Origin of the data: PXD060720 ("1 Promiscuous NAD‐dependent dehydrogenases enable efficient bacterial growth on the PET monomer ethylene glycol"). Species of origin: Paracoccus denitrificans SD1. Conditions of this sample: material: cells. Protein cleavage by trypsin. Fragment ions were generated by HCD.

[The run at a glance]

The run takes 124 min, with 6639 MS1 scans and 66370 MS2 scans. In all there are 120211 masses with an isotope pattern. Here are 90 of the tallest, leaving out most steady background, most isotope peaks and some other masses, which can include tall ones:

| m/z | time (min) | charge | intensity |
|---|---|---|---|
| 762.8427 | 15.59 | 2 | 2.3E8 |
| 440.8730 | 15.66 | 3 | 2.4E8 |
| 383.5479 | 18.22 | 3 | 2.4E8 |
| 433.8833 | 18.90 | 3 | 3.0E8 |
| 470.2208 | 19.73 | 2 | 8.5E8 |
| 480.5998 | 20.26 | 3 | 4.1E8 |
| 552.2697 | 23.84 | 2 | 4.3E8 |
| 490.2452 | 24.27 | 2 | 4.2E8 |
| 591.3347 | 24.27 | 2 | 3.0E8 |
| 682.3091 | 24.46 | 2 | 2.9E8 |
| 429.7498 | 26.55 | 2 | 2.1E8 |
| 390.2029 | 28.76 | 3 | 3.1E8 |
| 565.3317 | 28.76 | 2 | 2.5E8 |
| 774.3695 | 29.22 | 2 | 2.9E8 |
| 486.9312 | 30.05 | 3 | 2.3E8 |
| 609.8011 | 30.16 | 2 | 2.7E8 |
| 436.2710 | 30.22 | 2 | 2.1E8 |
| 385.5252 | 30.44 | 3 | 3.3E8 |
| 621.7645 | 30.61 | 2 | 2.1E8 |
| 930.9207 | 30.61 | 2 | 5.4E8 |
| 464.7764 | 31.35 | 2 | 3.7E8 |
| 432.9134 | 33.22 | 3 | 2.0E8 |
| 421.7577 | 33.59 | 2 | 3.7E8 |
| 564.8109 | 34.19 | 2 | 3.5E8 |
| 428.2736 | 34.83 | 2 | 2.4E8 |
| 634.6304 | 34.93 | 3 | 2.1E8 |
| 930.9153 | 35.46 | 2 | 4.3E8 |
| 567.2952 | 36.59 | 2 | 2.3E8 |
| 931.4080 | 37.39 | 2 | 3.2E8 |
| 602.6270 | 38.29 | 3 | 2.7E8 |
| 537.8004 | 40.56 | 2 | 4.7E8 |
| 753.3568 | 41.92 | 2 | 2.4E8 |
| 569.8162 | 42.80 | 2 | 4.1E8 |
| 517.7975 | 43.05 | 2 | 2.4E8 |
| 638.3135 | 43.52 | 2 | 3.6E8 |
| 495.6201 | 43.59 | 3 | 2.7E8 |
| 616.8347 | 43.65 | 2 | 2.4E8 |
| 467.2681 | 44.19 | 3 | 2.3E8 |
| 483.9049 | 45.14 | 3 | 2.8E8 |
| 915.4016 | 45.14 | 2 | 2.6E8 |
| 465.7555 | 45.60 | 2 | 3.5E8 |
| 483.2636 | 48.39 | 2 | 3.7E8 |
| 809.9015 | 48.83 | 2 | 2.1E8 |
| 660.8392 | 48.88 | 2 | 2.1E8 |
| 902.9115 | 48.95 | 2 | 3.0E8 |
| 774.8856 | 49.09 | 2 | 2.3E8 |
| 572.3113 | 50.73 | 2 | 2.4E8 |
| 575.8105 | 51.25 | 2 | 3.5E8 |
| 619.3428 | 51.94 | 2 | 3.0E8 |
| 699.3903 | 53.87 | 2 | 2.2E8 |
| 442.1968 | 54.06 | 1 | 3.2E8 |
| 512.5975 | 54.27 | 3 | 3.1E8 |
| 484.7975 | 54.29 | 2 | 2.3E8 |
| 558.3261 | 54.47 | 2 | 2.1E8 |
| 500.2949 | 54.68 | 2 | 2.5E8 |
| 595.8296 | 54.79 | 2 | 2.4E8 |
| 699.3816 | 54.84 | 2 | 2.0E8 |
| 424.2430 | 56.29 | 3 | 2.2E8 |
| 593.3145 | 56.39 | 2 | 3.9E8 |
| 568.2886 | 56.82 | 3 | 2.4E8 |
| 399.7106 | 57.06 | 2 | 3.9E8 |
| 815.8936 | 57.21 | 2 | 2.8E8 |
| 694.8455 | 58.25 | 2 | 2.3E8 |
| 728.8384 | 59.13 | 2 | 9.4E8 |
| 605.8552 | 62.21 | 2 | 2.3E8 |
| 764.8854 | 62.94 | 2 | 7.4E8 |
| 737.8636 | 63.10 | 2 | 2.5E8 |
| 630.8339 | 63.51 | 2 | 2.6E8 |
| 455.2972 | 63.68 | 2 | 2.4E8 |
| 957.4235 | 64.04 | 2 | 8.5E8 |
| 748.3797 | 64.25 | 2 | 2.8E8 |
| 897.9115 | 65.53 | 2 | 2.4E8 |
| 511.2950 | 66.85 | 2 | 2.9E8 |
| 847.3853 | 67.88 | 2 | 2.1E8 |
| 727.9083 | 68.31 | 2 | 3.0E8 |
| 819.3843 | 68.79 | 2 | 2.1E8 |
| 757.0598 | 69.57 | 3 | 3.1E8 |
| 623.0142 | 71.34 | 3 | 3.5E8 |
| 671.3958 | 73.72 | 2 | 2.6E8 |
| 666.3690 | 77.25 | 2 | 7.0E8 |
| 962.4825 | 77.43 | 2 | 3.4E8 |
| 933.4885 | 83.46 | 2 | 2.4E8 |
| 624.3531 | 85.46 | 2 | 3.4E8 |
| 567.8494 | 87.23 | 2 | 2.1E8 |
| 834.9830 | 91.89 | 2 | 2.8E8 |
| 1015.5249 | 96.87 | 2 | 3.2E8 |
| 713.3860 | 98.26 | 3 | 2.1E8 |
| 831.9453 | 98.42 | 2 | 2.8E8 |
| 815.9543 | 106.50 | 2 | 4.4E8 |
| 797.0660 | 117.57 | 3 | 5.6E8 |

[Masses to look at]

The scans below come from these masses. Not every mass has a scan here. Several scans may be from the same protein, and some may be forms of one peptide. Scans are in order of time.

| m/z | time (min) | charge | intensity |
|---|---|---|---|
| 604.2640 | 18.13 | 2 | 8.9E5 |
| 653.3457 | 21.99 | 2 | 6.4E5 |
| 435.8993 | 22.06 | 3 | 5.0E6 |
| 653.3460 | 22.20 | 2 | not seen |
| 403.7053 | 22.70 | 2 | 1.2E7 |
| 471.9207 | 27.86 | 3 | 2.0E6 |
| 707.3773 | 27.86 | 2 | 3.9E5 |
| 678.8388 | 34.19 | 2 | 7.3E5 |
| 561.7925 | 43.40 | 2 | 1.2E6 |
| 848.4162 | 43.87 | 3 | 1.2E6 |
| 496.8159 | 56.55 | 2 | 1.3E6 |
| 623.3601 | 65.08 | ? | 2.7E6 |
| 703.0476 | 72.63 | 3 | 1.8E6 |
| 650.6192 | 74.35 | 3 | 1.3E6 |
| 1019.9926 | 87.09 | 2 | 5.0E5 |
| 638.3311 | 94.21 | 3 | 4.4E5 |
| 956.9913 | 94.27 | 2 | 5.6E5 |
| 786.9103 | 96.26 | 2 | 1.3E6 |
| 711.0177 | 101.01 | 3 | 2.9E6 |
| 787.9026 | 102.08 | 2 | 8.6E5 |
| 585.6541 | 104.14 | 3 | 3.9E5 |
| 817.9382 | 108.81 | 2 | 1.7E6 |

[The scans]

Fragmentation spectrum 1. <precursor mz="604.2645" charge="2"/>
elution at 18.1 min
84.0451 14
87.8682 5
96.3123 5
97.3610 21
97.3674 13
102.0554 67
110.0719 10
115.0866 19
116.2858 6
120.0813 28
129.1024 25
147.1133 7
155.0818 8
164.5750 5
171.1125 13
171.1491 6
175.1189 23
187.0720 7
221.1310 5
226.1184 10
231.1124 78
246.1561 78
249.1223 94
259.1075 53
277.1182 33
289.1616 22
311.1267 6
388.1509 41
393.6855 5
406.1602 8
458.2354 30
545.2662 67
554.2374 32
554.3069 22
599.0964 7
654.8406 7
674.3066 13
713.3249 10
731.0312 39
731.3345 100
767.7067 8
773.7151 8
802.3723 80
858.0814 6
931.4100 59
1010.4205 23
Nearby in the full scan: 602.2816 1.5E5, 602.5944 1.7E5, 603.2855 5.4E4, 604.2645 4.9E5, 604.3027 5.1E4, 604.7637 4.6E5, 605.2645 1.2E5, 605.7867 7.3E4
Interpretation: EFEAGESPDAR
Confidence in the match: confident
Ion assignments:
84.0451 14 (imm E-18)
87.8682 5 (none)
96.3123 5 (none)
97.3610 21 (none)
97.3674 13 (none)
102.0554 67 (a1)
110.0719 10 (none)
115.0866 19 (none)
116.2858 6 (none)
120.0813 28 (imm F)
129.1024 25 (none)
147.1133 7 (none)
155.0818 8 (none)
164.5750 5 (none)
171.1125 13 (none)
171.1491 6 (none)
175.1189 23 (y1)
187.0720 7 (internal GE)
221.1310 5 (none)
226.1184 10 (none)
231.1124 78 (none)
246.1561 78 (y2)
249.1223 94 (a2)
259.1075 53 (b2-18)
277.1182 33 (b2)
289.1616 22 (none)
311.1267 6 (none)
388.1509 41 (b3-18)
393.6855 5 (none)
406.1602 8 (b3)
458.2354 30 (y4)
545.2662 67 (y5)
554.2374 32 (none)
554.3069 22 (none)
599.0964 7 (none)
654.8406 7 (none)
674.3066 13 (y6)
713.3249 10 (y7-18)
731.0312 39 (none)
731.3345 100 (y7)
767.7067 8 (none)
773.7151 8 (none)
802.3723 80 (y8)
858.0814 6 (none)
931.4100 59 (y9)
1010.4205 23 (none)

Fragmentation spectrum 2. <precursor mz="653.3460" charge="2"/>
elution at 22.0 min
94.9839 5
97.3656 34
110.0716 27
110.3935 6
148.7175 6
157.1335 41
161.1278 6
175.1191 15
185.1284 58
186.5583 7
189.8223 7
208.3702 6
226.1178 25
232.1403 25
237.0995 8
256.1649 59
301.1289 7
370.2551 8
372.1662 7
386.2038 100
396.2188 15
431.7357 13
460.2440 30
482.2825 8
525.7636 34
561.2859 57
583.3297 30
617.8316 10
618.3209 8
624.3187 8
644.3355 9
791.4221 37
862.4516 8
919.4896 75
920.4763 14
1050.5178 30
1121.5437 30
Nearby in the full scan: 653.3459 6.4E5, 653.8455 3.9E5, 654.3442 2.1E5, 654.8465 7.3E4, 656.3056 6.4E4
Interpretation: ALAMGAHATHIGR
Confidence in the match: confident
Ion assignments:
94.9839 5 (none)
97.3656 34 (none)
110.0716 27 (imm H)
110.3935 6 (none)
148.7175 6 (none)
157.1335 41 (a2)
161.1278 6 (none)
175.1191 15 (y1)
185.1284 58 (b2)
186.5583 7 (none)
189.8223 7 (none)
208.3702 6 (none)
226.1178 25 (none)
232.1403 25 (y2)
237.0995 8 (none)
256.1649 59 (b3)
301.1289 7 (none)
370.2551 8 (none)
372.1662 7 (none)
386.2038 100 (none)
396.2188 15 (y7^2)
431.7357 13 (y8^2)
460.2440 30 (y9^2)
482.2825 8 (y4)
525.7636 34 (y10^2)
561.2859 57 (y11^2)
583.3297 30 (y5)
617.8316 10 (y12^2)
618.3209 8 (none)
624.3187 8 (none)
644.3355 9 (p-18^2)
791.4221 37 (y7)
862.4516 8 (y8)
919.4896 75 (y9)
920.4763 14 (none)
1050.5178 30 (y10)
1121.5437 30 (y11)

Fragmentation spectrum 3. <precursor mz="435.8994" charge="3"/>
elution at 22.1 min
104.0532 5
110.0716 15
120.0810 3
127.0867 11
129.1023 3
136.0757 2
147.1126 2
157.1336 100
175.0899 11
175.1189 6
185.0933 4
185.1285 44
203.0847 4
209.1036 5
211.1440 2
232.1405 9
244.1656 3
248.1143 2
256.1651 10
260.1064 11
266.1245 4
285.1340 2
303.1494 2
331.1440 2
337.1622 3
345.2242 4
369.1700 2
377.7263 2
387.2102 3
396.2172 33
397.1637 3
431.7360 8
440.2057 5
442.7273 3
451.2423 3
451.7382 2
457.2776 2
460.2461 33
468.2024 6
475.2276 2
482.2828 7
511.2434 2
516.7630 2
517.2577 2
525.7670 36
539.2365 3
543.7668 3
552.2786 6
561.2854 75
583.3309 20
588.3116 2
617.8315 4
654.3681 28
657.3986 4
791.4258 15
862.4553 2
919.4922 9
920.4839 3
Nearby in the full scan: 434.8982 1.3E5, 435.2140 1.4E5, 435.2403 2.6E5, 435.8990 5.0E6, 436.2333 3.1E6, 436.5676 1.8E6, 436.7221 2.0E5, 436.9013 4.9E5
Same neutral mass as scan 2, at another charge and at about the same time. The peaks in common include that scan's y7, y7^2, y8^2, y9, y9^2, y10^2, y11^2 and y12^2.
Interpretation: ALAMGAHATHIGR
Confidence in the match: confident
Ion assignments:
104.0532 5 (imm M)
110.0716 15 (imm H)
120.0810 3 (none)
127.0867 11 (none)
129.1023 3 (none)
136.0757 2 (none)
147.1126 2 (none)
157.1336 100 (a2)
175.0899 11 (internal AM-28)
175.1189 6 (y1)
185.0933 4 (none)
185.1285 44 (b2)
203.0847 4 (internal AM)
209.1036 5 (internal AH)
211.1440 2 (none)
232.1405 9 (y2)
244.1656 3 (none)
248.1143 2 (none)
256.1651 10 (b3)
260.1064 11 (internal AMG)
266.1245 4 (internal GAH)
285.1340 2 (none)
303.1494 2 (none)
331.1440 2 (internal AMGA)
337.1622 3 (internal GAHA)
345.2242 4 (y3)
369.1700 2 (none)
377.7263 2 (none)
387.2102 3 (b4)
396.2172 33 (y7^2)
397.1637 3 (internal MGAH)
431.7360 8 (y8^2)
440.2057 5 (none)
442.7273 3 (none)
451.2423 3 (y9-18^2)
451.7382 2 (y9-17^2)
457.2776 2 (none)
460.2461 33 (y9^2)
468.2024 6 (none)
475.2276 2 (none)
482.2828 7 (y4)
511.2434 2 (none)
516.7630 2 (y10-18^2)
517.2577 2 (y10-17^2)
525.7670 36 (y10^2)
539.2365 3 (none)
543.7668 3 (none)
552.2786 6 (y11-18^2)
561.2854 75 (y11^2)
583.3309 20 (y5)
588.3116 2 (none)
617.8315 4 (y12^2)
654.3681 28 (y6)
657.3986 4 (none)
791.4258 15 (y7)
862.4553 2 (none)
919.4922 9 (y9)
920.4839 3 (none)

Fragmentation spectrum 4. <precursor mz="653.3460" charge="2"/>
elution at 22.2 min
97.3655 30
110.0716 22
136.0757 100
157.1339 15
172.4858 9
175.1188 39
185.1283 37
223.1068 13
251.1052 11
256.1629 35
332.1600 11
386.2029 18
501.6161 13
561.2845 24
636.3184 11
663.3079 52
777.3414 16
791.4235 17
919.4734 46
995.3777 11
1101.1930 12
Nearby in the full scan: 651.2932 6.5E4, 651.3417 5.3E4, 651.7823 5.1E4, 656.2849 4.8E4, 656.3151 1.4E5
Same precursor as scan 2 and at about the same time. Recurring here: that scan's b2, b3, y1, y7, y9 and y11^2.
Interpretation: ALAMGAHATHIGR
Confidence in the match: fairly confident
Ion assignments:
97.3655 30 (none)
110.0716 22 (imm H)
136.0757 100 (none)
157.1339 15 (a2)
172.4858 9 (none)
175.1188 39 (y1)
185.1283 37 (b2)
223.1068 13 (none)
251.1052 11 (none)
256.1629 35 (b3)
332.1600 11 (none)
386.2029 18 (none)
501.6161 13 (none)
561.2845 24 (y11^2)
636.3184 11 (none)
663.3079 52 (none)
777.3414 16 (none)
791.4235 17 (y7)
919.4734 46 (y9)
995.3777 11 (none)
1101.1930 12 (none)

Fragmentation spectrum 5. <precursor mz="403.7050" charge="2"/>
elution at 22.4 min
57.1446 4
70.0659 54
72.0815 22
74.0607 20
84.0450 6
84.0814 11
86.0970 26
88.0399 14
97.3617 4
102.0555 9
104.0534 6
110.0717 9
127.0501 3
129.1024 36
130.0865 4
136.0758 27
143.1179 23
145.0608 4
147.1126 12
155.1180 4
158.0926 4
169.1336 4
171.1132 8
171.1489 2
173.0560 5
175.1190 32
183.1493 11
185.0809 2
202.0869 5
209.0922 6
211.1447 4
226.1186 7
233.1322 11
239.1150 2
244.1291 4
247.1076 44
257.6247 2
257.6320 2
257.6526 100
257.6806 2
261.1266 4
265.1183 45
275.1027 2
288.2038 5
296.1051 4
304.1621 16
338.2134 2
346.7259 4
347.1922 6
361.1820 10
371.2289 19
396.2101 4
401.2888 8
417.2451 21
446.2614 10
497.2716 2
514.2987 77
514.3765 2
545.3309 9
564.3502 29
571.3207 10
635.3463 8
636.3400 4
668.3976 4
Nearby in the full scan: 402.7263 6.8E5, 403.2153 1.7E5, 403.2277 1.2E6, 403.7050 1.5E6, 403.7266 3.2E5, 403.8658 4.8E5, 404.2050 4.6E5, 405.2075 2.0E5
Interpretation: no reliable match

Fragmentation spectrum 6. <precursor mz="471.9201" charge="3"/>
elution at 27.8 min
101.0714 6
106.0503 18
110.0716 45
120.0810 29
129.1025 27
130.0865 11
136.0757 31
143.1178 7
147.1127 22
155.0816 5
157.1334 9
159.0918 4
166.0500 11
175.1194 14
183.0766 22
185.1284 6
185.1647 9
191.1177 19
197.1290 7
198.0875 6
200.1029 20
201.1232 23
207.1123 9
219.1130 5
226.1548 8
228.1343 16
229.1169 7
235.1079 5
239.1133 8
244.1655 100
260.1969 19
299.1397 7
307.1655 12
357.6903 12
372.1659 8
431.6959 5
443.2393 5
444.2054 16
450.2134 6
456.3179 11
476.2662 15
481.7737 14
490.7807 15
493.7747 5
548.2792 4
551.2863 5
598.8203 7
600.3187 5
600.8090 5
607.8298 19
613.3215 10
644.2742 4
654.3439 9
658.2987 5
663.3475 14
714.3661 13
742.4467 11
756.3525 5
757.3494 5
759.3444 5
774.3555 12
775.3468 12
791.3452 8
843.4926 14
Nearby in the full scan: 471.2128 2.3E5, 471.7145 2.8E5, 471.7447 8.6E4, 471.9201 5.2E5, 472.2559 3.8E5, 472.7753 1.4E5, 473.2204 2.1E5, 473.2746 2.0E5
Interpretation: AQSFHTGQTPVLK
Confidence in the match: confident
Ion assignments:
101.0714 6 (imm Q)
106.0503 18 (none)
110.0716 45 (imm H)
120.0810 29 (imm F)
129.1025 27 (y1-18)
130.0865 11 (y1-17)
136.0757 31 (none)
143.1178 7 (none)
147.1127 22 (y1)
155.0816 5 (none)
157.1334 9 (none)
159.0918 4 (none)
166.0500 11 (none)
175.1194 14 (none)
183.0766 22 (b2-17)
185.1284 6 (none)
185.1647 9 (none)
191.1177 19 (none)
197.1290 7 (none)
198.0875 6 (none)
200.1029 20 (b2)
201.1232 23 (none)
207.1123 9 (none)
219.1130 5 (none)
226.1548 8 (none)
228.1343 16 (none)
229.1169 7 (none)
235.1079 5 (none)
239.1133 8 (none)
244.1655 100 (none)
260.1969 19 (y2)
299.1397 7 (none)
307.1655 12 (none)
357.6903 12 (none)
372.1659 8 (internal SFH)
431.6959 5 (none)
443.2393 5 (none)
444.2054 16 (none)
450.2134 6 (none)
456.3179 11 (y4)
476.2662 15 (none)
481.7737 14 (y9-18^2)
490.7807 15 (y9^2)
493.7747 5 (none)
548.2792 4 (none)
551.2863 5 (none)
598.8203 7 (y11-18^2)
600.3187 5 (none)
600.8090 5 (none)
607.8298 19 (y11^2)
613.3215 10 (none)
644.2742 4 (none)
654.3439 9 (none)
658.2987 5 (none)
663.3475 14 (y12-17^2)
714.3661 13 (none)
742.4467 11 (y7)
756.3525 5 (none)
757.3494 5 (none)
759.3444 5 (none)
774.3555 12 (none)
775.3468 12 (none)
791.3452 8 (none)
843.4926 14 (y8)

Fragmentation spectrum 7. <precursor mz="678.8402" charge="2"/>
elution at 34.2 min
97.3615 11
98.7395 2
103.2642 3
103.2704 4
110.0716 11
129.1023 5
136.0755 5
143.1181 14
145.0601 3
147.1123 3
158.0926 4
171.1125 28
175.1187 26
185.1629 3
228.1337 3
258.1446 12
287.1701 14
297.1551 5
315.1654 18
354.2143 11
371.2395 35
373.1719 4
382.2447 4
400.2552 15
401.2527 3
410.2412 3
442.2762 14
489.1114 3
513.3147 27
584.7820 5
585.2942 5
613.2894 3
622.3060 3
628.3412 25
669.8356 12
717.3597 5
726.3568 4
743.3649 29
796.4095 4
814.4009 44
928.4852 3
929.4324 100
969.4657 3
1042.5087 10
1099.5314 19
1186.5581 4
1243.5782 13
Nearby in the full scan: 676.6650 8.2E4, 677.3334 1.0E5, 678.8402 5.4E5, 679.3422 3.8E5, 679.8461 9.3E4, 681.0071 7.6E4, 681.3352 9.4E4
Interpretation: LGSGLDADDAAPVR
Confidence in the match: confident
Ion assignments:
97.3615 11 (none)
98.7395 2 (none)
103.2642 3 (none)
103.2704 4 (none)
110.0716 11 (none)
129.1023 5 (none)
136.0755 5 (none)
143.1181 14 (a2)
145.0601 3 (internal GS)
147.1123 3 (none)
158.0926 4 (y1-17)
171.1125 28 (b2)
175.1187 26 (y1)
185.1629 3 (none)
228.1337 3 (none)
258.1446 12 (b3)
287.1701 14 (a4)
297.1551 5 (b4-18)
315.1654 18 (b4)
354.2143 11 (y3-17)
371.2395 35 (y3)
373.1719 4 (internal SGLD)
382.2447 4 (none)
400.2552 15 (none)
401.2527 3 (none)
410.2412 3 (b5-18)
442.2762 14 (y4)
489.1114 3 (none)
513.3147 27 (y5)
584.7820 5 (y12-18^2)
585.2942 5 (none)
613.2894 3 (y13-18^2)
622.3060 3 (y13^2)
628.3412 25 (y6)
669.8356 12 (p-18^2)
717.3597 5 (none)
726.3568 4 (none)
743.3649 29 (y7)
796.4095 4 (none)
814.4009 44 (y8)
928.4852 3 (none)
929.4324 100 (y9)
969.4657 3 (none)
1042.5087 10 (y10)
1099.5314 19 (y11)
1186.5581 4 (y12)
1243.5782 13 (y13)

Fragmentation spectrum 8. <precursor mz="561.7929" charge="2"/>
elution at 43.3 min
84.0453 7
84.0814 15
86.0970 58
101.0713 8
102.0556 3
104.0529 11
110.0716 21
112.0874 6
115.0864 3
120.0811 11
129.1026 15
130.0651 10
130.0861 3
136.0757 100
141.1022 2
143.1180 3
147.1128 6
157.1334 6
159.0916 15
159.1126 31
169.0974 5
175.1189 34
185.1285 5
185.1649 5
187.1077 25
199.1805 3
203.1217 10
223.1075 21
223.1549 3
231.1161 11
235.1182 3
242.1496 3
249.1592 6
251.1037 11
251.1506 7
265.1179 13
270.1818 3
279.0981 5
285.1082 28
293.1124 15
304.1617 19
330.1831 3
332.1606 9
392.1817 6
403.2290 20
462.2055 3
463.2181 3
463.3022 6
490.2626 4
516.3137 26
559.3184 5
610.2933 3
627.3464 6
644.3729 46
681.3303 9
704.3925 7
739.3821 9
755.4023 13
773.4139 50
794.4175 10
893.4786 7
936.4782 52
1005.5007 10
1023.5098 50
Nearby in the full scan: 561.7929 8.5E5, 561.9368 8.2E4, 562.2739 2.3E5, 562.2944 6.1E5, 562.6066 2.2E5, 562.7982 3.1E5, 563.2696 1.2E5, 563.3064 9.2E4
Interpretation: VSYEQLVER
Confidence in the match: confident
Ion assignments:
84.0453 7 (imm E-18)
84.0814 15 (none)
86.0970 58 (imm L/I)
101.0713 8 (imm Q)
102.0556 3 (imm E)
104.0529 11 (none)
110.0716 21 (none)
112.0874 6 (imm R-17)
115.0864 3 (none)
120.0811 11 (none)
129.1026 15 (none)
130.0651 10 (none)
130.0861 3 (none)
136.0757 100 (imm Y)
141.1022 2 (none)
143.1180 3 (none)
147.1128 6 (none)
157.1334 6 (none)
159.0916 15 (none)
159.1126 31 (a2)
169.0974 5 (b2-18)
175.1189 34 (y1)
185.1285 5 (none)
185.1649 5 (none)
187.1077 25 (b2)
199.1805 3 (none)
203.1217 10 (none)
223.1075 21 (internal SY-28)
223.1549 3 (none)
231.1161 11 (none)
235.1182 3 (none)
242.1496 3 (internal QL)
249.1592 6 (none)
251.1037 11 (internal SY)
251.1506 7 (none)
265.1179 13 (internal YE-28)
270.1818 3 (none)
279.0981 5 (none)
285.1082 28 (none)
293.1124 15 (internal YE)
304.1617 19 (y2)
330.1831 3 (none)
332.1606 9 (b3-18)
392.1817 6 (none)
403.2290 20 (y3)
462.2055 3 (none)
463.2181 3 (none)
463.3022 6 (none)
490.2626 4 (none)
516.3137 26 (y4)
559.3184 5 (none)
610.2933 3 (none)
627.3464 6 (y5-17)
644.3729 46 (y5)
681.3303 9 (none)
704.3925 7 (none)
739.3821 9 (none)
755.4023 13 (y6-18)
773.4139 50 (y6)
794.4175 10 (none)
893.4786 7 (none)
936.4782 52 (y7)
1005.5007 10 (y8-18)
1023.5098 50 (y8)
Probable co-eluting peptide: MVVLATGGYGR (2+), giving 231.1161 [b2], 330.1831 [b3], 610.2933 [y6], 681.3303 [y7], 794.4175 [y8], 893.4786 [y9]

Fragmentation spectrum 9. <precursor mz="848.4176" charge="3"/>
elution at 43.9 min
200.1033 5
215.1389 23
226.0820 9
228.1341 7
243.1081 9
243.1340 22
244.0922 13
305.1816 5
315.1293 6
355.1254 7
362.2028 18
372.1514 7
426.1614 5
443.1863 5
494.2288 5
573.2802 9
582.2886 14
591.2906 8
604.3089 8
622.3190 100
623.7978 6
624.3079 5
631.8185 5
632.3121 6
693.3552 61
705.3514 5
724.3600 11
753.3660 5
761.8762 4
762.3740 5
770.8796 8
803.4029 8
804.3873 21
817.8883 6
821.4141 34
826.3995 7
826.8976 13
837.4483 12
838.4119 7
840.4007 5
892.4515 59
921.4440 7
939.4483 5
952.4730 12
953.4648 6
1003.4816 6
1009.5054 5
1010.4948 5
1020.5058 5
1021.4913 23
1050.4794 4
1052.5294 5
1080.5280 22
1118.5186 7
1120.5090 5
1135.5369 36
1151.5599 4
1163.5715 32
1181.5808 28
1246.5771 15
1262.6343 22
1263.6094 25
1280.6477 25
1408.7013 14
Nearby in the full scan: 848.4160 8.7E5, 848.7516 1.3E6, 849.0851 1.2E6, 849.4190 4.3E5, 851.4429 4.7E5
Interpretation: no confident match

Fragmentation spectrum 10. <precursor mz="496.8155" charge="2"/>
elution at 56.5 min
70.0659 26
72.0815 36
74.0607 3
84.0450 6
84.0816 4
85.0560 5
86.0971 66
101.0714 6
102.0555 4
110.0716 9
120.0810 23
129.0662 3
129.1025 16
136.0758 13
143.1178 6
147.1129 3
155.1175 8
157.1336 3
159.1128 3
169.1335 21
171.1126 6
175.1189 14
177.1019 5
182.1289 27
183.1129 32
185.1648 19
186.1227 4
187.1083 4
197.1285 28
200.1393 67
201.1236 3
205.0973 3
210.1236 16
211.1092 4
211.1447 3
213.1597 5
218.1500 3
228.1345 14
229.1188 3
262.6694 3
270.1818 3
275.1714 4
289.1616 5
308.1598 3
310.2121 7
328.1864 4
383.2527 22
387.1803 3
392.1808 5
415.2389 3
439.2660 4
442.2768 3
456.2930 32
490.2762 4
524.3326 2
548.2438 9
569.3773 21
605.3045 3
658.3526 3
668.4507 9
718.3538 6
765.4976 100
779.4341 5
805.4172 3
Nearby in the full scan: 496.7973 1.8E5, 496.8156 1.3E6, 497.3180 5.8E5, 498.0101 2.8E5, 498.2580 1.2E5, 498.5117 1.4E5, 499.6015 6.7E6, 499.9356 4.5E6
Interpretation: QVPVLPIAR
Confidence in the match: confident
Ion assignments:
70.0659 26 (imm P)
72.0815 36 (imm V)
74.0607 3 (none)
84.0450 6 (imm Q-17)
84.0816 4 (none)
85.0560 5 (none)
86.0971 66 (imm L/I)
101.0714 6 (a1)
102.0555 4 (none)
110.0716 9 (none)
120.0810 23 (none)
129.0662 3 (none)
129.1025 16 (none)
136.0758 13 (none)
143.1178 6 (none)
147.1129 3 (none)
155.1175 8 (none)
157.1336 3 (none)
159.1128 3 (none)
169.1335 21 (internal VP-28)
171.1126 6 (none)
175.1189 14 (y1)
177.1019 5 (none)
182.1289 27 (none)
183.1129 32 (none)
185.1648 19 (internal VL-28)
186.1227 4 (none)
187.1083 4 (none)
197.1285 28 (internal VP)
200.1393 67 (a2)
201.1236 3 (none)
205.0973 3 (none)
210.1236 16 (b2-18)
211.1092 4 (b2-17)
211.1447 3 (internal LP)
213.1597 5 (internal VL)
218.1500 3 (none)
228.1345 14 (b2)
229.1188 3 (none)
262.6694 3 (none)
270.1818 3 (none)
275.1714 4 (none)
289.1616 5 (none)
308.1598 3 (b3-17)
310.2121 7 (internal PVL)
328.1864 4 (none)
383.2527 22 (y7^2)
387.1803 3 (none)
392.1808 5 (none)
415.2389 3 (none)
439.2660 4 (y4-17)
442.2768 3 (none)
456.2930 32 (y4)
490.2762 4 (none)
524.3326 2 (none)
548.2438 9 (none)
569.3773 21 (y5)
605.3045 3 (none)
658.3526 3 (none)
668.4507 9 (y6)
718.3538 6 (none)
765.4976 100 (y7)
779.4341 5 (none)
805.4172 3 (none)

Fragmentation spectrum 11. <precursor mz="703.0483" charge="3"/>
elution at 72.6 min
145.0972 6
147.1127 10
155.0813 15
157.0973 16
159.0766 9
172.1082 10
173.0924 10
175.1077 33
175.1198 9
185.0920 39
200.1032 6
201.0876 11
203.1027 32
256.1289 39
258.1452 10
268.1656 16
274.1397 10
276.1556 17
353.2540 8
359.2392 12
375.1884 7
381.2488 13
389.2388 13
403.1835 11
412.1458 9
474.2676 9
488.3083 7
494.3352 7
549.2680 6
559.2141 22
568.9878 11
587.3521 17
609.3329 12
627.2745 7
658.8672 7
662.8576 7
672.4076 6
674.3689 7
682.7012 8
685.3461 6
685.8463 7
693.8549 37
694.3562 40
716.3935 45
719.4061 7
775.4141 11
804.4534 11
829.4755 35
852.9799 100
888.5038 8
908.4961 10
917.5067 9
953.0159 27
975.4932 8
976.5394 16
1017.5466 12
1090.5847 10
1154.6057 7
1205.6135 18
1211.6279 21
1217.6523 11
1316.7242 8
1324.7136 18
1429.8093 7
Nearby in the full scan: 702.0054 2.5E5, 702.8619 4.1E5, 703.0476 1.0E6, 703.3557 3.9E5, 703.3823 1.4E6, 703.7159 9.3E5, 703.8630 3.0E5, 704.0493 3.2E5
Interpretation: TTAEPGLILGHEITGEVIEK
Confidence in the match: confident
Ion assignments:
145.0972 6 (internal TA-28)
147.1127 10 (y1)
155.0813 15 (internal PG)
157.0973 16 (none)
159.0766 9 (internal TG)
172.1082 10 (none)
173.0924 10 (internal TA)
175.1077 33 (a2)
175.1198 9 (none)
185.0920 39 (b2-18)
200.1032 6 (none)
201.0876 11 (internal AE)
203.1027 32 (b2)
256.1289 39 (b3-18)
258.1452 10 (y2-18)
268.1656 16 (internal PGL)
274.1397 10 (b3)
276.1556 17 (y2)
353.2540 8 (none)
359.2392 12 (none)
375.1884 7 (a4)
381.2488 13 (internal PGLI)
389.2388 13 (y3)
403.1835 11 (b4)
412.1458 9 (none)
474.2676 9 (none)
488.3083 7 (y4)
494.3352 7 (internal PGLIL)
549.2680 6 (none)
559.2141 22 (none)
568.9878 11 (none)
587.3521 17 (none)
609.3329 12 (none)
627.2745 7 (none)
658.8672 7 (none)
662.8576 7 (y12^2)
672.4076 6 (none)
674.3689 7 (y6)
682.7012 8 (none)
685.3461 6 (none)
685.8463 7 (none)
693.8549 37 (none)
694.3562 40 (none)
716.3935 45 (none)
719.4061 7 (y13^2)
775.4141 11 (y7)
804.4534 11 (y15^2)
829.4755 35 (none)
852.9799 100 (y16^2)
888.5038 8 (y8)
908.4961 10 (y17-18^2)
917.5067 9 (y17^2)
953.0159 27 (y18^2)
975.4932 8 (none)
976.5394 16 (none)
1017.5466 12 (y9)
1090.5847 10 (b11)
1154.6057 7 (y10)
1205.6135 18 (none)
1211.6279 21 (y11)
1217.6523 11 (none)
1316.7242 8 (none)
1324.7136 18 (y12)
1429.8093 7 (none)

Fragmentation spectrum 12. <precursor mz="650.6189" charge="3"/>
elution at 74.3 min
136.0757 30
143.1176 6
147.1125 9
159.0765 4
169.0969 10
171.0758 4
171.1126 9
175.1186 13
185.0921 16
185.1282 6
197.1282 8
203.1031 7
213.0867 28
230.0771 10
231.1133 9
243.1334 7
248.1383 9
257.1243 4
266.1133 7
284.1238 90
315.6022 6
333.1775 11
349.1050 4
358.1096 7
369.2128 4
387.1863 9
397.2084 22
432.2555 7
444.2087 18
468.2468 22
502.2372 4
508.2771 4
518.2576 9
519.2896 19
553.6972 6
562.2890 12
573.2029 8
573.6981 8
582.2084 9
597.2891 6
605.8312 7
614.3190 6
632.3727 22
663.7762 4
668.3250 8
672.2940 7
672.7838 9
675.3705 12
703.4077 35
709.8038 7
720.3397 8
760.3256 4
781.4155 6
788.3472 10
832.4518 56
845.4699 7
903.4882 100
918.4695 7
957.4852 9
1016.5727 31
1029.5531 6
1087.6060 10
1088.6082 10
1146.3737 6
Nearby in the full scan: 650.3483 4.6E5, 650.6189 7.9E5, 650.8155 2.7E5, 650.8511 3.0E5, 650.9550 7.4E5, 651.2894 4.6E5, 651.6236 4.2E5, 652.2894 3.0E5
Interpretation: no confident match

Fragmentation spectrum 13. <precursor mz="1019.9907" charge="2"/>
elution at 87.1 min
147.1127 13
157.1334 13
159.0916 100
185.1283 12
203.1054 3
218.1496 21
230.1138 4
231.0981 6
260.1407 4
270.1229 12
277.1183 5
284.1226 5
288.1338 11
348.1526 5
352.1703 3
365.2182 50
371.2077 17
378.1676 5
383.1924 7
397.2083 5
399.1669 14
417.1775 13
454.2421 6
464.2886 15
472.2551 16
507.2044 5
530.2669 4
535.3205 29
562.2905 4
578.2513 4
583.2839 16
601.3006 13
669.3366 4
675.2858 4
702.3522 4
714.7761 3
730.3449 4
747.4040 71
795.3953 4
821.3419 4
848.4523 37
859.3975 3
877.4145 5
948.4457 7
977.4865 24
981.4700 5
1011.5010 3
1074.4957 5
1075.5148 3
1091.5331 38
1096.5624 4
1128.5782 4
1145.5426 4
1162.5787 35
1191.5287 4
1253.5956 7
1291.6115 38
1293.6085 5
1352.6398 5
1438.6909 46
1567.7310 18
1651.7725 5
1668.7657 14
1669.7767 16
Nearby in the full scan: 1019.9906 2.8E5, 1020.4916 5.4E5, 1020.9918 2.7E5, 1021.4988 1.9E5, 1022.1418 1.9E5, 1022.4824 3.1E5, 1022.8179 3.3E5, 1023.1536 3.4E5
Interpretation: ALWTEFEANETPDAVFAK
Confidence in the match: confident
Ion assignments:
147.1127 13 (y1)
157.1334 13 (a2)
159.0916 100 (imm W)
185.1283 12 (b2)
203.1054 3 (none)
218.1496 21 (y2)
230.1138 4 (none)
231.0981 6 (internal TE)
260.1407 4 (internal WT-28)
270.1229 12 (internal WT-18)
277.1183 5 (internal EF)
284.1226 5 (internal PDA)
288.1338 11 (internal WT)
348.1526 5 (internal FEA)
352.1703 3 (none)
365.2182 50 (y3)
371.2077 17 (b3)
378.1676 5 (internal TEF)
383.1924 7 (internal PDAV)
397.2083 5 (none)
399.1669 14 (internal WTE-18)
417.1775 13 (internal WTE)
454.2421 6 (b4-18)
464.2886 15 (y4)
472.2551 16 (b4)
507.2044 5 (internal TEFE)
530.2669 4 (none)
535.3205 29 (y5)
562.2905 4 (none)
578.2513 4 (none)
583.2839 16 (b5-18)
601.3006 13 (b5)
669.3366 4 (none)
675.2858 4 (none)
702.3522 4 (none)
714.7761 3 (none)
730.3449 4 (b6-18)
747.4040 71 (y7)
795.3953 4 (none)
821.3419 4 (none)
848.4523 37 (y8)
859.3975 3 (b7-18)
877.4145 5 (b7)
948.4457 7 (b8)
977.4865 24 (y9)
981.4700 5 (none)
1011.5010 3 (none)
1074.4957 5 (y10-17)
1075.5148 3 (none)
1091.5331 38 (y10)
1096.5624 4 (none)
1128.5782 4 (none)
1145.5426 4 (y11-17)
1162.5787 35 (y11)
1191.5287 4 (b10)
1253.5956 7 (none)
1291.6115 38 (y12)
1293.6085 5 (none)
1352.6398 5 (none)
1438.6909 46 (y13)
1567.7310 18 (y14)
1651.7725 5 (y15-17)
1668.7657 14 (y15)
1669.7767 16 (y15 isotope)

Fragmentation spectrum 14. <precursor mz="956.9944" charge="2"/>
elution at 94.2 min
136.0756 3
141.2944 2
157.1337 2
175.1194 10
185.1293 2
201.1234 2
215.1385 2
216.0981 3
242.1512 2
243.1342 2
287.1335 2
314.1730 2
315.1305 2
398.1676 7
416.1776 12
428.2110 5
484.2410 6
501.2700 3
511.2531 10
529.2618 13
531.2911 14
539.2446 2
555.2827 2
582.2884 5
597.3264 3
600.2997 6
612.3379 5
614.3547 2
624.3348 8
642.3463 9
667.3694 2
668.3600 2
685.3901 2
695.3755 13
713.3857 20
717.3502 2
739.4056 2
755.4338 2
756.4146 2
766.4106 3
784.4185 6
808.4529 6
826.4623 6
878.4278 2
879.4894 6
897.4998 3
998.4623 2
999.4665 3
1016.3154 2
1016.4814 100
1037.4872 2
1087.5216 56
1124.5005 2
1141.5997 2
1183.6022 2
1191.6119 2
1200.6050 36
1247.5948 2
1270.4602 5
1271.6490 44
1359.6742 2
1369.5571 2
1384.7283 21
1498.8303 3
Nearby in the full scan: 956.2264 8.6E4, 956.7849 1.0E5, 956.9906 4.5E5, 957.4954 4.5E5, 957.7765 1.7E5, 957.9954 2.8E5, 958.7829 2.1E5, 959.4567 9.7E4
Interpretation: TGGAELLALAPAMADNLER
Confidence in the match: confident
Ion assignments:
136.0756 3 (none)
141.2944 2 (none)
157.1337 2 (internal LA-28)
175.1194 10 (y1)
185.1293 2 (internal LA)
201.1234 2 (none)
215.1385 2 (internal EL-28)
216.0981 3 (b3)
242.1512 2 (none)
243.1342 2 (internal EL)
287.1335 2 (b4)
314.1730 2 (internal AEL)
315.1305 2 (internal GGAE)
398.1676 7 (b5-18)
416.1776 12 (b5)
428.2110 5 (none)
484.2410 6 (none)
501.2700 3 (a6)
511.2531 10 (b6-18)
529.2618 13 (b6)
531.2911 14 (y4)
539.2446 2 (none)
555.2827 2 (none)
582.2884 5 (none)
597.3264 3 (none)
600.2997 6 (none)
612.3379 5 (none)
614.3547 2 (a7)
624.3348 8 (b7-18)
642.3463 9 (b7)
667.3694 2 (none)
668.3600 2 (none)
685.3901 2 (a8)
695.3755 13 (b8-18)
713.3857 20 (b8)
717.3502 2 (y6)
739.4056 2 (none)
755.4338 2 (none)
756.4146 2 (none)
766.4106 3 (none)
784.4185 6 (none)
808.4529 6 (b9-18)
826.4623 6 (b9)
878.4278 2 (none)
879.4894 6 (b10-18)
897.4998 3 (b10)
998.4623 2 (y9-18)
999.4665 3 (y9-17)
1016.3154 2 (none)
1016.4814 100 (y9)
1037.4872 2 (none)
1087.5216 56 (y10)
1124.5005 2 (none)
1141.5997 2 (none)
1183.6022 2 (none)
1191.6119 2 (none)
1200.6050 36 (y11)
1247.5948 2 (none)
1270.4602 5 (none)
1271.6490 44 (y12)
1359.6742 2 (none)
1369.5571 2 (none)
1384.7283 21 (y13)
1498.8303 3 (none)

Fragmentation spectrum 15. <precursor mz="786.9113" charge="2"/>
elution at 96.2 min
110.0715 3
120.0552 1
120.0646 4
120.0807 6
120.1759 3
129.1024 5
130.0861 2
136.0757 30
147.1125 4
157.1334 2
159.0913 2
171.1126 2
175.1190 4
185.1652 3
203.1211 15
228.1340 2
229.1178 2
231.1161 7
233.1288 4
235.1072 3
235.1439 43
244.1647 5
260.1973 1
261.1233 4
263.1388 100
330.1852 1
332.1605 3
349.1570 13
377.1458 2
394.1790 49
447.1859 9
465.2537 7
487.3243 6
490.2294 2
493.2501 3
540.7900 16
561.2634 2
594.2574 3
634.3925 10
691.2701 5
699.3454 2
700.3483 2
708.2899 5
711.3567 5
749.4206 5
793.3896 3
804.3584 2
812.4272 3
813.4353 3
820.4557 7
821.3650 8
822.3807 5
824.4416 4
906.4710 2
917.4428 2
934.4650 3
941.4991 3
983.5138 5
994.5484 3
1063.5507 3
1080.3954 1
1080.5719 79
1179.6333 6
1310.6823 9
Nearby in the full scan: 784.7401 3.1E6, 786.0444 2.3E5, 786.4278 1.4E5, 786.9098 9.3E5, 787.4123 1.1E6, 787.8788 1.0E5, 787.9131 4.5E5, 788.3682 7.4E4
Interpretation: YVMVPYADFNLLK
Confidence in the match: confident
Ion assignments:
110.0715 3 (none)
120.0552 1 (none)
120.0646 4 (none)
120.0807 6 (imm F)
120.1759 3 (none)
129.1024 5 (y1-18)
130.0861 2 (y1-17)
136.0757 30 (imm Y)
147.1125 4 (y1)
157.1334 2 (none)
159.0913 2 (none)
171.1126 2 (none)
175.1190 4 (none)
185.1652 3 (none)
203.1211 15 (internal VM-28)
228.1340 2 (internal NL)
229.1178 2 (none)
231.1161 7 (internal VM)
233.1288 4 (internal PY-28)
235.1072 3 (internal YA)
235.1439 43 (a2)
244.1647 5 (none)
260.1973 1 (y2)
261.1233 4 (internal PY)
263.1388 100 (b2)
330.1852 1 (internal VMV)
332.1605 3 (internal PYA)
349.1570 13 (none)
377.1458 2 (internal DFN)
394.1790 49 (b3)
447.1859 9 (internal PYAD)
465.2537 7 (a4)
487.3243 6 (y4)
490.2294 2 (internal DFNL)
493.2501 3 (b4)
540.7900 16 (y9^2)
561.2634 2 (none)
594.2574 3 (internal PYADF)
634.3925 10 (y5)
691.2701 5 (none)
699.3454 2 (none)
700.3483 2 (none)
708.2899 5 (none)
711.3567 5 (none)
749.4206 5 (y6)
793.3896 3 (none)
804.3584 2 (none)
812.4272 3 (none)
813.4353 3 (none)
820.4557 7 (y7)
821.3650 8 (none)
822.3807 5 (none)
824.4416 4 (none)
906.4710 2 (none)
917.4428 2 (none)
934.4650 3 (none)
941.4991 3 (none)
983.5138 5 (y8)
994.5484 3 (none)
1063.5507 3 (y9-17)
1080.3954 1 (none)
1080.5719 79 (y9)
1179.6333 6 (y10)
1310.6823 9 (y11)

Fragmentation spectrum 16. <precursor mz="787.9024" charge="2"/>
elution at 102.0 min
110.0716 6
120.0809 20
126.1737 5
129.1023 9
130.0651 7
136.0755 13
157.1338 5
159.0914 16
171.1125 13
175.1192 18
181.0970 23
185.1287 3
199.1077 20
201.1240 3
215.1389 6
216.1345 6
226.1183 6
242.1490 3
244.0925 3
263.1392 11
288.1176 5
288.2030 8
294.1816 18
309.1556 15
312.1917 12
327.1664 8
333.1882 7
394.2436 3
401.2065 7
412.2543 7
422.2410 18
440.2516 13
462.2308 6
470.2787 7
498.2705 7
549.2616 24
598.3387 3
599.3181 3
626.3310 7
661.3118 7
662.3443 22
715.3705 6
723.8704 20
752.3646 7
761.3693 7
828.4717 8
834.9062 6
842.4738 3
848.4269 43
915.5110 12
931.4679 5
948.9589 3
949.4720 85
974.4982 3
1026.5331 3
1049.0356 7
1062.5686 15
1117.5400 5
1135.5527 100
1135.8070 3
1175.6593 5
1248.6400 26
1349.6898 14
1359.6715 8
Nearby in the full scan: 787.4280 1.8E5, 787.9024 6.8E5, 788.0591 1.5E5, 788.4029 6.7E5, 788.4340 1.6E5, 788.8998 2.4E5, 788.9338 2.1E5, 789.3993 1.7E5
Interpretation: GAPTLWTWLSESAR
Confidence in the match: confident
Ion assignments:
110.0716 6 (none)
120.0809 20 (none)
126.1737 5 (none)
129.1023 9 (none)
130.0651 7 (none)
136.0755 13 (none)
157.1338 5 (none)
159.0914 16 (imm W)
171.1125 13 (internal PT-28)
175.1192 18 (y1)
181.0970 23 (internal PT-18)
185.1287 3 (none)
199.1077 20 (internal PT)
201.1240 3 (internal LS)
215.1389 6 (internal TL)
216.1345 6 (none)
226.1183 6 (b3)
242.1490 3 (none)
244.0925 3 (none)
263.1392 11 (none)
288.1176 5 (internal ESA)
288.2030 8 (none)
294.1816 18 (internal PTL-18)
309.1556 15 (b4-18)
312.1917 12 (internal PTL)
327.1664 8 (b4)
333.1882 7 (y3)
394.2436 3 (none)
401.2065 7 (none)
412.2543 7 (a5)
422.2410 18 (b5-18)
440.2516 13 (b5)
462.2308 6 (y4)
470.2787 7 (none)
498.2705 7 (internal PTLW)
549.2616 24 (y5)
598.3387 3 (a6)
599.3181 3 (internal PTLWT)
626.3310 7 (b6)
661.3118 7 (none)
662.3443 22 (y6)
715.3705 6 (none)
723.8704 20 (y12^2)
752.3646 7 (none)
761.3693 7 (none)
828.4717 8 (none)
834.9062 6 (none)
842.4738 3 (none)
848.4269 43 (y7)
915.5110 12 (none)
931.4679 5 (y8-18)
948.9589 3 (none)
949.4720 85 (y8)
974.4982 3 (none)
1026.5331 3 (b9)
1049.0356 7 (none)
1062.5686 15 (none)
1117.5400 5 (y9-18)
1135.5527 100 (y9)
1135.8070 3 (none)
1175.6593 5 (none)
1248.6400 26 (y10)
1349.6898 14 (y11)
1359.6715 8 (none)

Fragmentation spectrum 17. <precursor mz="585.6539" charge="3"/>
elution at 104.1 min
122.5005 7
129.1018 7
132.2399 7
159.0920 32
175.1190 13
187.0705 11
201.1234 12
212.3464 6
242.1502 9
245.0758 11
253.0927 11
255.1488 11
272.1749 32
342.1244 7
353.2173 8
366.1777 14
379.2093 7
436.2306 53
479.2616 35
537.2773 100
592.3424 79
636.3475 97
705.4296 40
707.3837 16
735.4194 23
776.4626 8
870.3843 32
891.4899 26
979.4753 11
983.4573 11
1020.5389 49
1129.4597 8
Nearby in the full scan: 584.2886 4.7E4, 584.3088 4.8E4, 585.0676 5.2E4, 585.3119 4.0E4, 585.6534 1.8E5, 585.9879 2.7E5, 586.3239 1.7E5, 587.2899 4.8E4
Interpretation: HDILLIADEVVTGFGR
Confidence in the match: confident
Ion assignments:
122.5005 7 (none)
129.1018 7 (none)
132.2399 7 (none)
159.0920 32 (none)
175.1190 13 (y1)
187.0705 11 (internal AD)
201.1234 12 (internal VT)
212.3464 6 (none)
242.1502 9 (none)
245.0758 11 (internal DE)
253.0927 11 (b2)
255.1488 11 (none)
272.1749 32 (none)
342.1244 7 (none)
353.2173 8 (b6^2)
366.1777 14 (b3)
379.2093 7 (y3)
436.2306 53 (y4)
479.2616 35 (b4)
537.2773 100 (y5)
592.3424 79 (b5)
636.3475 97 (y6)
705.4296 40 (b6)
707.3837 16 (none)
735.4194 23 (y7)
776.4626 8 (b7)
870.3843 32 (none)
891.4899 26 (b8)
979.4753 11 (y9)
983.4573 11 (none)
1020.5389 49 (b9)
1129.4597 8 (none)

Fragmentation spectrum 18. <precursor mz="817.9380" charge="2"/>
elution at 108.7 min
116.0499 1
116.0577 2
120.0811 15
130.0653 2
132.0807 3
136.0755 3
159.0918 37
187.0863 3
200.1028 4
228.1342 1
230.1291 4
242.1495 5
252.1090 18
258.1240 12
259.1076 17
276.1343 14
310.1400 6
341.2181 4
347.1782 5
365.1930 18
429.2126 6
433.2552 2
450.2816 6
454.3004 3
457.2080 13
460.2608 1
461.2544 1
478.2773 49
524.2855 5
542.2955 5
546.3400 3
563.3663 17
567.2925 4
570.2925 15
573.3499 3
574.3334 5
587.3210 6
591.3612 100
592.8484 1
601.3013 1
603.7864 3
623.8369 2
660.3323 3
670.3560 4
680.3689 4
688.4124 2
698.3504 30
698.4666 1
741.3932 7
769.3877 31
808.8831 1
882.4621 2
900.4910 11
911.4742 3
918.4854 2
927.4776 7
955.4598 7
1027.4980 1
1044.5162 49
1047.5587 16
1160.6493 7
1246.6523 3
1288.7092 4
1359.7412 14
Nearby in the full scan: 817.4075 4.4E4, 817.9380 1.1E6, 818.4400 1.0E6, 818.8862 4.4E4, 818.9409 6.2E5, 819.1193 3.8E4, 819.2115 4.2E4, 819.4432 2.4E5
Interpretation: HNLLIPPDFLQAWA
Confidence in the match: confident
Ion assignments:
116.0499 1 (none)
116.0577 2 (none)
120.0811 15 (imm F)
130.0653 2 (none)
132.0807 3 (none)
136.0755 3 (none)
159.0918 37 (imm W)
187.0863 3 (none)
200.1028 4 (internal QA)
228.1342 1 (internal NL)
230.1291 4 (none)
242.1495 5 (internal LQ)
252.1090 18 (b2)
258.1240 12 (y2-18)
259.1076 17 (none)
276.1343 14 (y2)
310.1400 6 (internal PPD)
341.2181 4 (internal NLL)
347.1782 5 (none)
365.1930 18 (b3)
429.2126 6 (none)
433.2552 2 (none)
450.2816 6 (a4)
454.3004 3 (internal NLLI)
457.2080 13 (internal PPDF)
460.2608 1 (b4-18)
461.2544 1 (b4-17)
478.2773 49 (b4)
524.2855 5 (b9^2)
542.2955 5 (none)
546.3400 3 (none)
563.3663 17 (a5)
567.2925 4 (none)
570.2925 15 (internal PPDFL)
573.3499 3 (b5-18)
574.3334 5 (b5-17)
587.3210 6 (none)
591.3612 100 (b5)
592.8484 1 (none)
601.3013 1 (internal PDFLQ)
603.7864 3 (none)
623.8369 2 (none)
660.3323 3 (none)
670.3560 4 (none)
680.3689 4 (b12^2)
688.4124 2 (b6)
698.3504 30 (internal PPDFLQ)
698.4666 1 (none)
741.3932 7 (none)
769.3877 31 (none)
808.8831 1 (none)
882.4621 2 (none)
900.4910 11 (b8)
911.4742 3 (none)
918.4854 2 (none)
927.4776 7 (none)
955.4598 7 (none)
1027.4980 1 (y9-17)
1044.5162 49 (y9)
1047.5587 16 (b9)
1160.6493 7 (b10)
1246.6523 3 (none)
1288.7092 4 (b11)
1359.7412 14 (b12)

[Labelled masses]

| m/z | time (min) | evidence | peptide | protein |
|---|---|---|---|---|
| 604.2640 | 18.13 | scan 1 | EFEAGESPDAR | 5'-deoxynucleotidase (A1B6A0) |
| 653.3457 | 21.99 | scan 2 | ALAMGAHATHIGR | L-lactate dehydrogenase (Cytochrome) (A1B9E7) |
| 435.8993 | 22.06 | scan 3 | ALAMGAHATHIGR | L-lactate dehydrogenase (Cytochrome) (A1B9E7) |
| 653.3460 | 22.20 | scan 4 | ALAMGAHATHIGR | L-lactate dehydrogenase (Cytochrome) (A1B9E7) |
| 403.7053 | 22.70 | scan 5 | not assigned | - |
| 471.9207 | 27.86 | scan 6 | AQSFHTGQTPVLK | Glutathione-independent formaldehyde dehydrogenase (A1B197) |
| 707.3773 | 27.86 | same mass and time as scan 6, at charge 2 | AQSFHTGQTPVLK | Glutathione-independent formaldehyde dehydrogenase (A1B197) |
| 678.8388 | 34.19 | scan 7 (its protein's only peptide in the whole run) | LGSGLDADDAAPVR | Transglutaminase, N-terminal domain protein (A1B093) (rests on one peptide) |
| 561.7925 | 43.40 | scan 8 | VSYEQLVER | 5'-deoxynucleotidase (A1B6A0) |
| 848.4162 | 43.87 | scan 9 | not assigned | - |
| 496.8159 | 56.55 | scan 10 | QVPVLPIAR | xerC |
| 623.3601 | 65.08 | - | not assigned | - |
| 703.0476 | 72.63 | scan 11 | TTAEPGLILGHEITGEVIEK | Glutathione-independent formaldehyde dehydrogenase (A1B197) |
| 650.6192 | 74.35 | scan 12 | not assigned | - |
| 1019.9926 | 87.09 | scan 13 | ALWTEFEANETPDAVFAK | 5'-deoxynucleotidase (A1B6A0) |
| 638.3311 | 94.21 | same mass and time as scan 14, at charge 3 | TGGAELLALAPAMADNLER | xerC |
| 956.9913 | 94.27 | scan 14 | TGGAELLALAPAMADNLER | xerC |
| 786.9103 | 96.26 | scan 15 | YVMVPYADFNLLK | Glutathione-independent formaldehyde dehydrogenase (A1B197) |
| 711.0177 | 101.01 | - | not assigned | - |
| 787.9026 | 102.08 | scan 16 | GAPTLWTWLSESAR | 5'-deoxynucleotidase (A1B6A0) |
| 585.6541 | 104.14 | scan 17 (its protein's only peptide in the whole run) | HDILLIADEVVTGFGR | Aminotransferase (A1AYR0) (rests on one peptide) |
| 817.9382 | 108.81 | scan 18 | HNLLIPPDFLQAWA | L-lactate dehydrogenase (Cytochrome) (A1B9E7) |

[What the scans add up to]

- Scans 1, 8, 13 and 16: 4 peptides of 5'-deoxynucleotidase (Pden_2960, A1B6A0). These scans cover residues 110-120, 299-316, 340-348 and 356-369 of its 374 residues.
- Scans 2, 3, 4 and 18: 2 peptides of L-lactate dehydrogenase (Cytochrome) (Pden_4075, A1B9E7). These scans cover residues 319-331 and 374-387 of its 387 residues.
- Scans 6, 11 and 15: 3 peptides of Glutathione-independent formaldehyde dehydrogenase (Pden_1186, A1B197). These scans cover residues 58-77, 139-151 and 327-339 of its 394 residues.
- Scans 10 and 14: 2 peptides of Tyrosine recombinase XerC (xerC, A1B4Z4). These scans cover residues 2-20 and 196-204 of its 312 residues.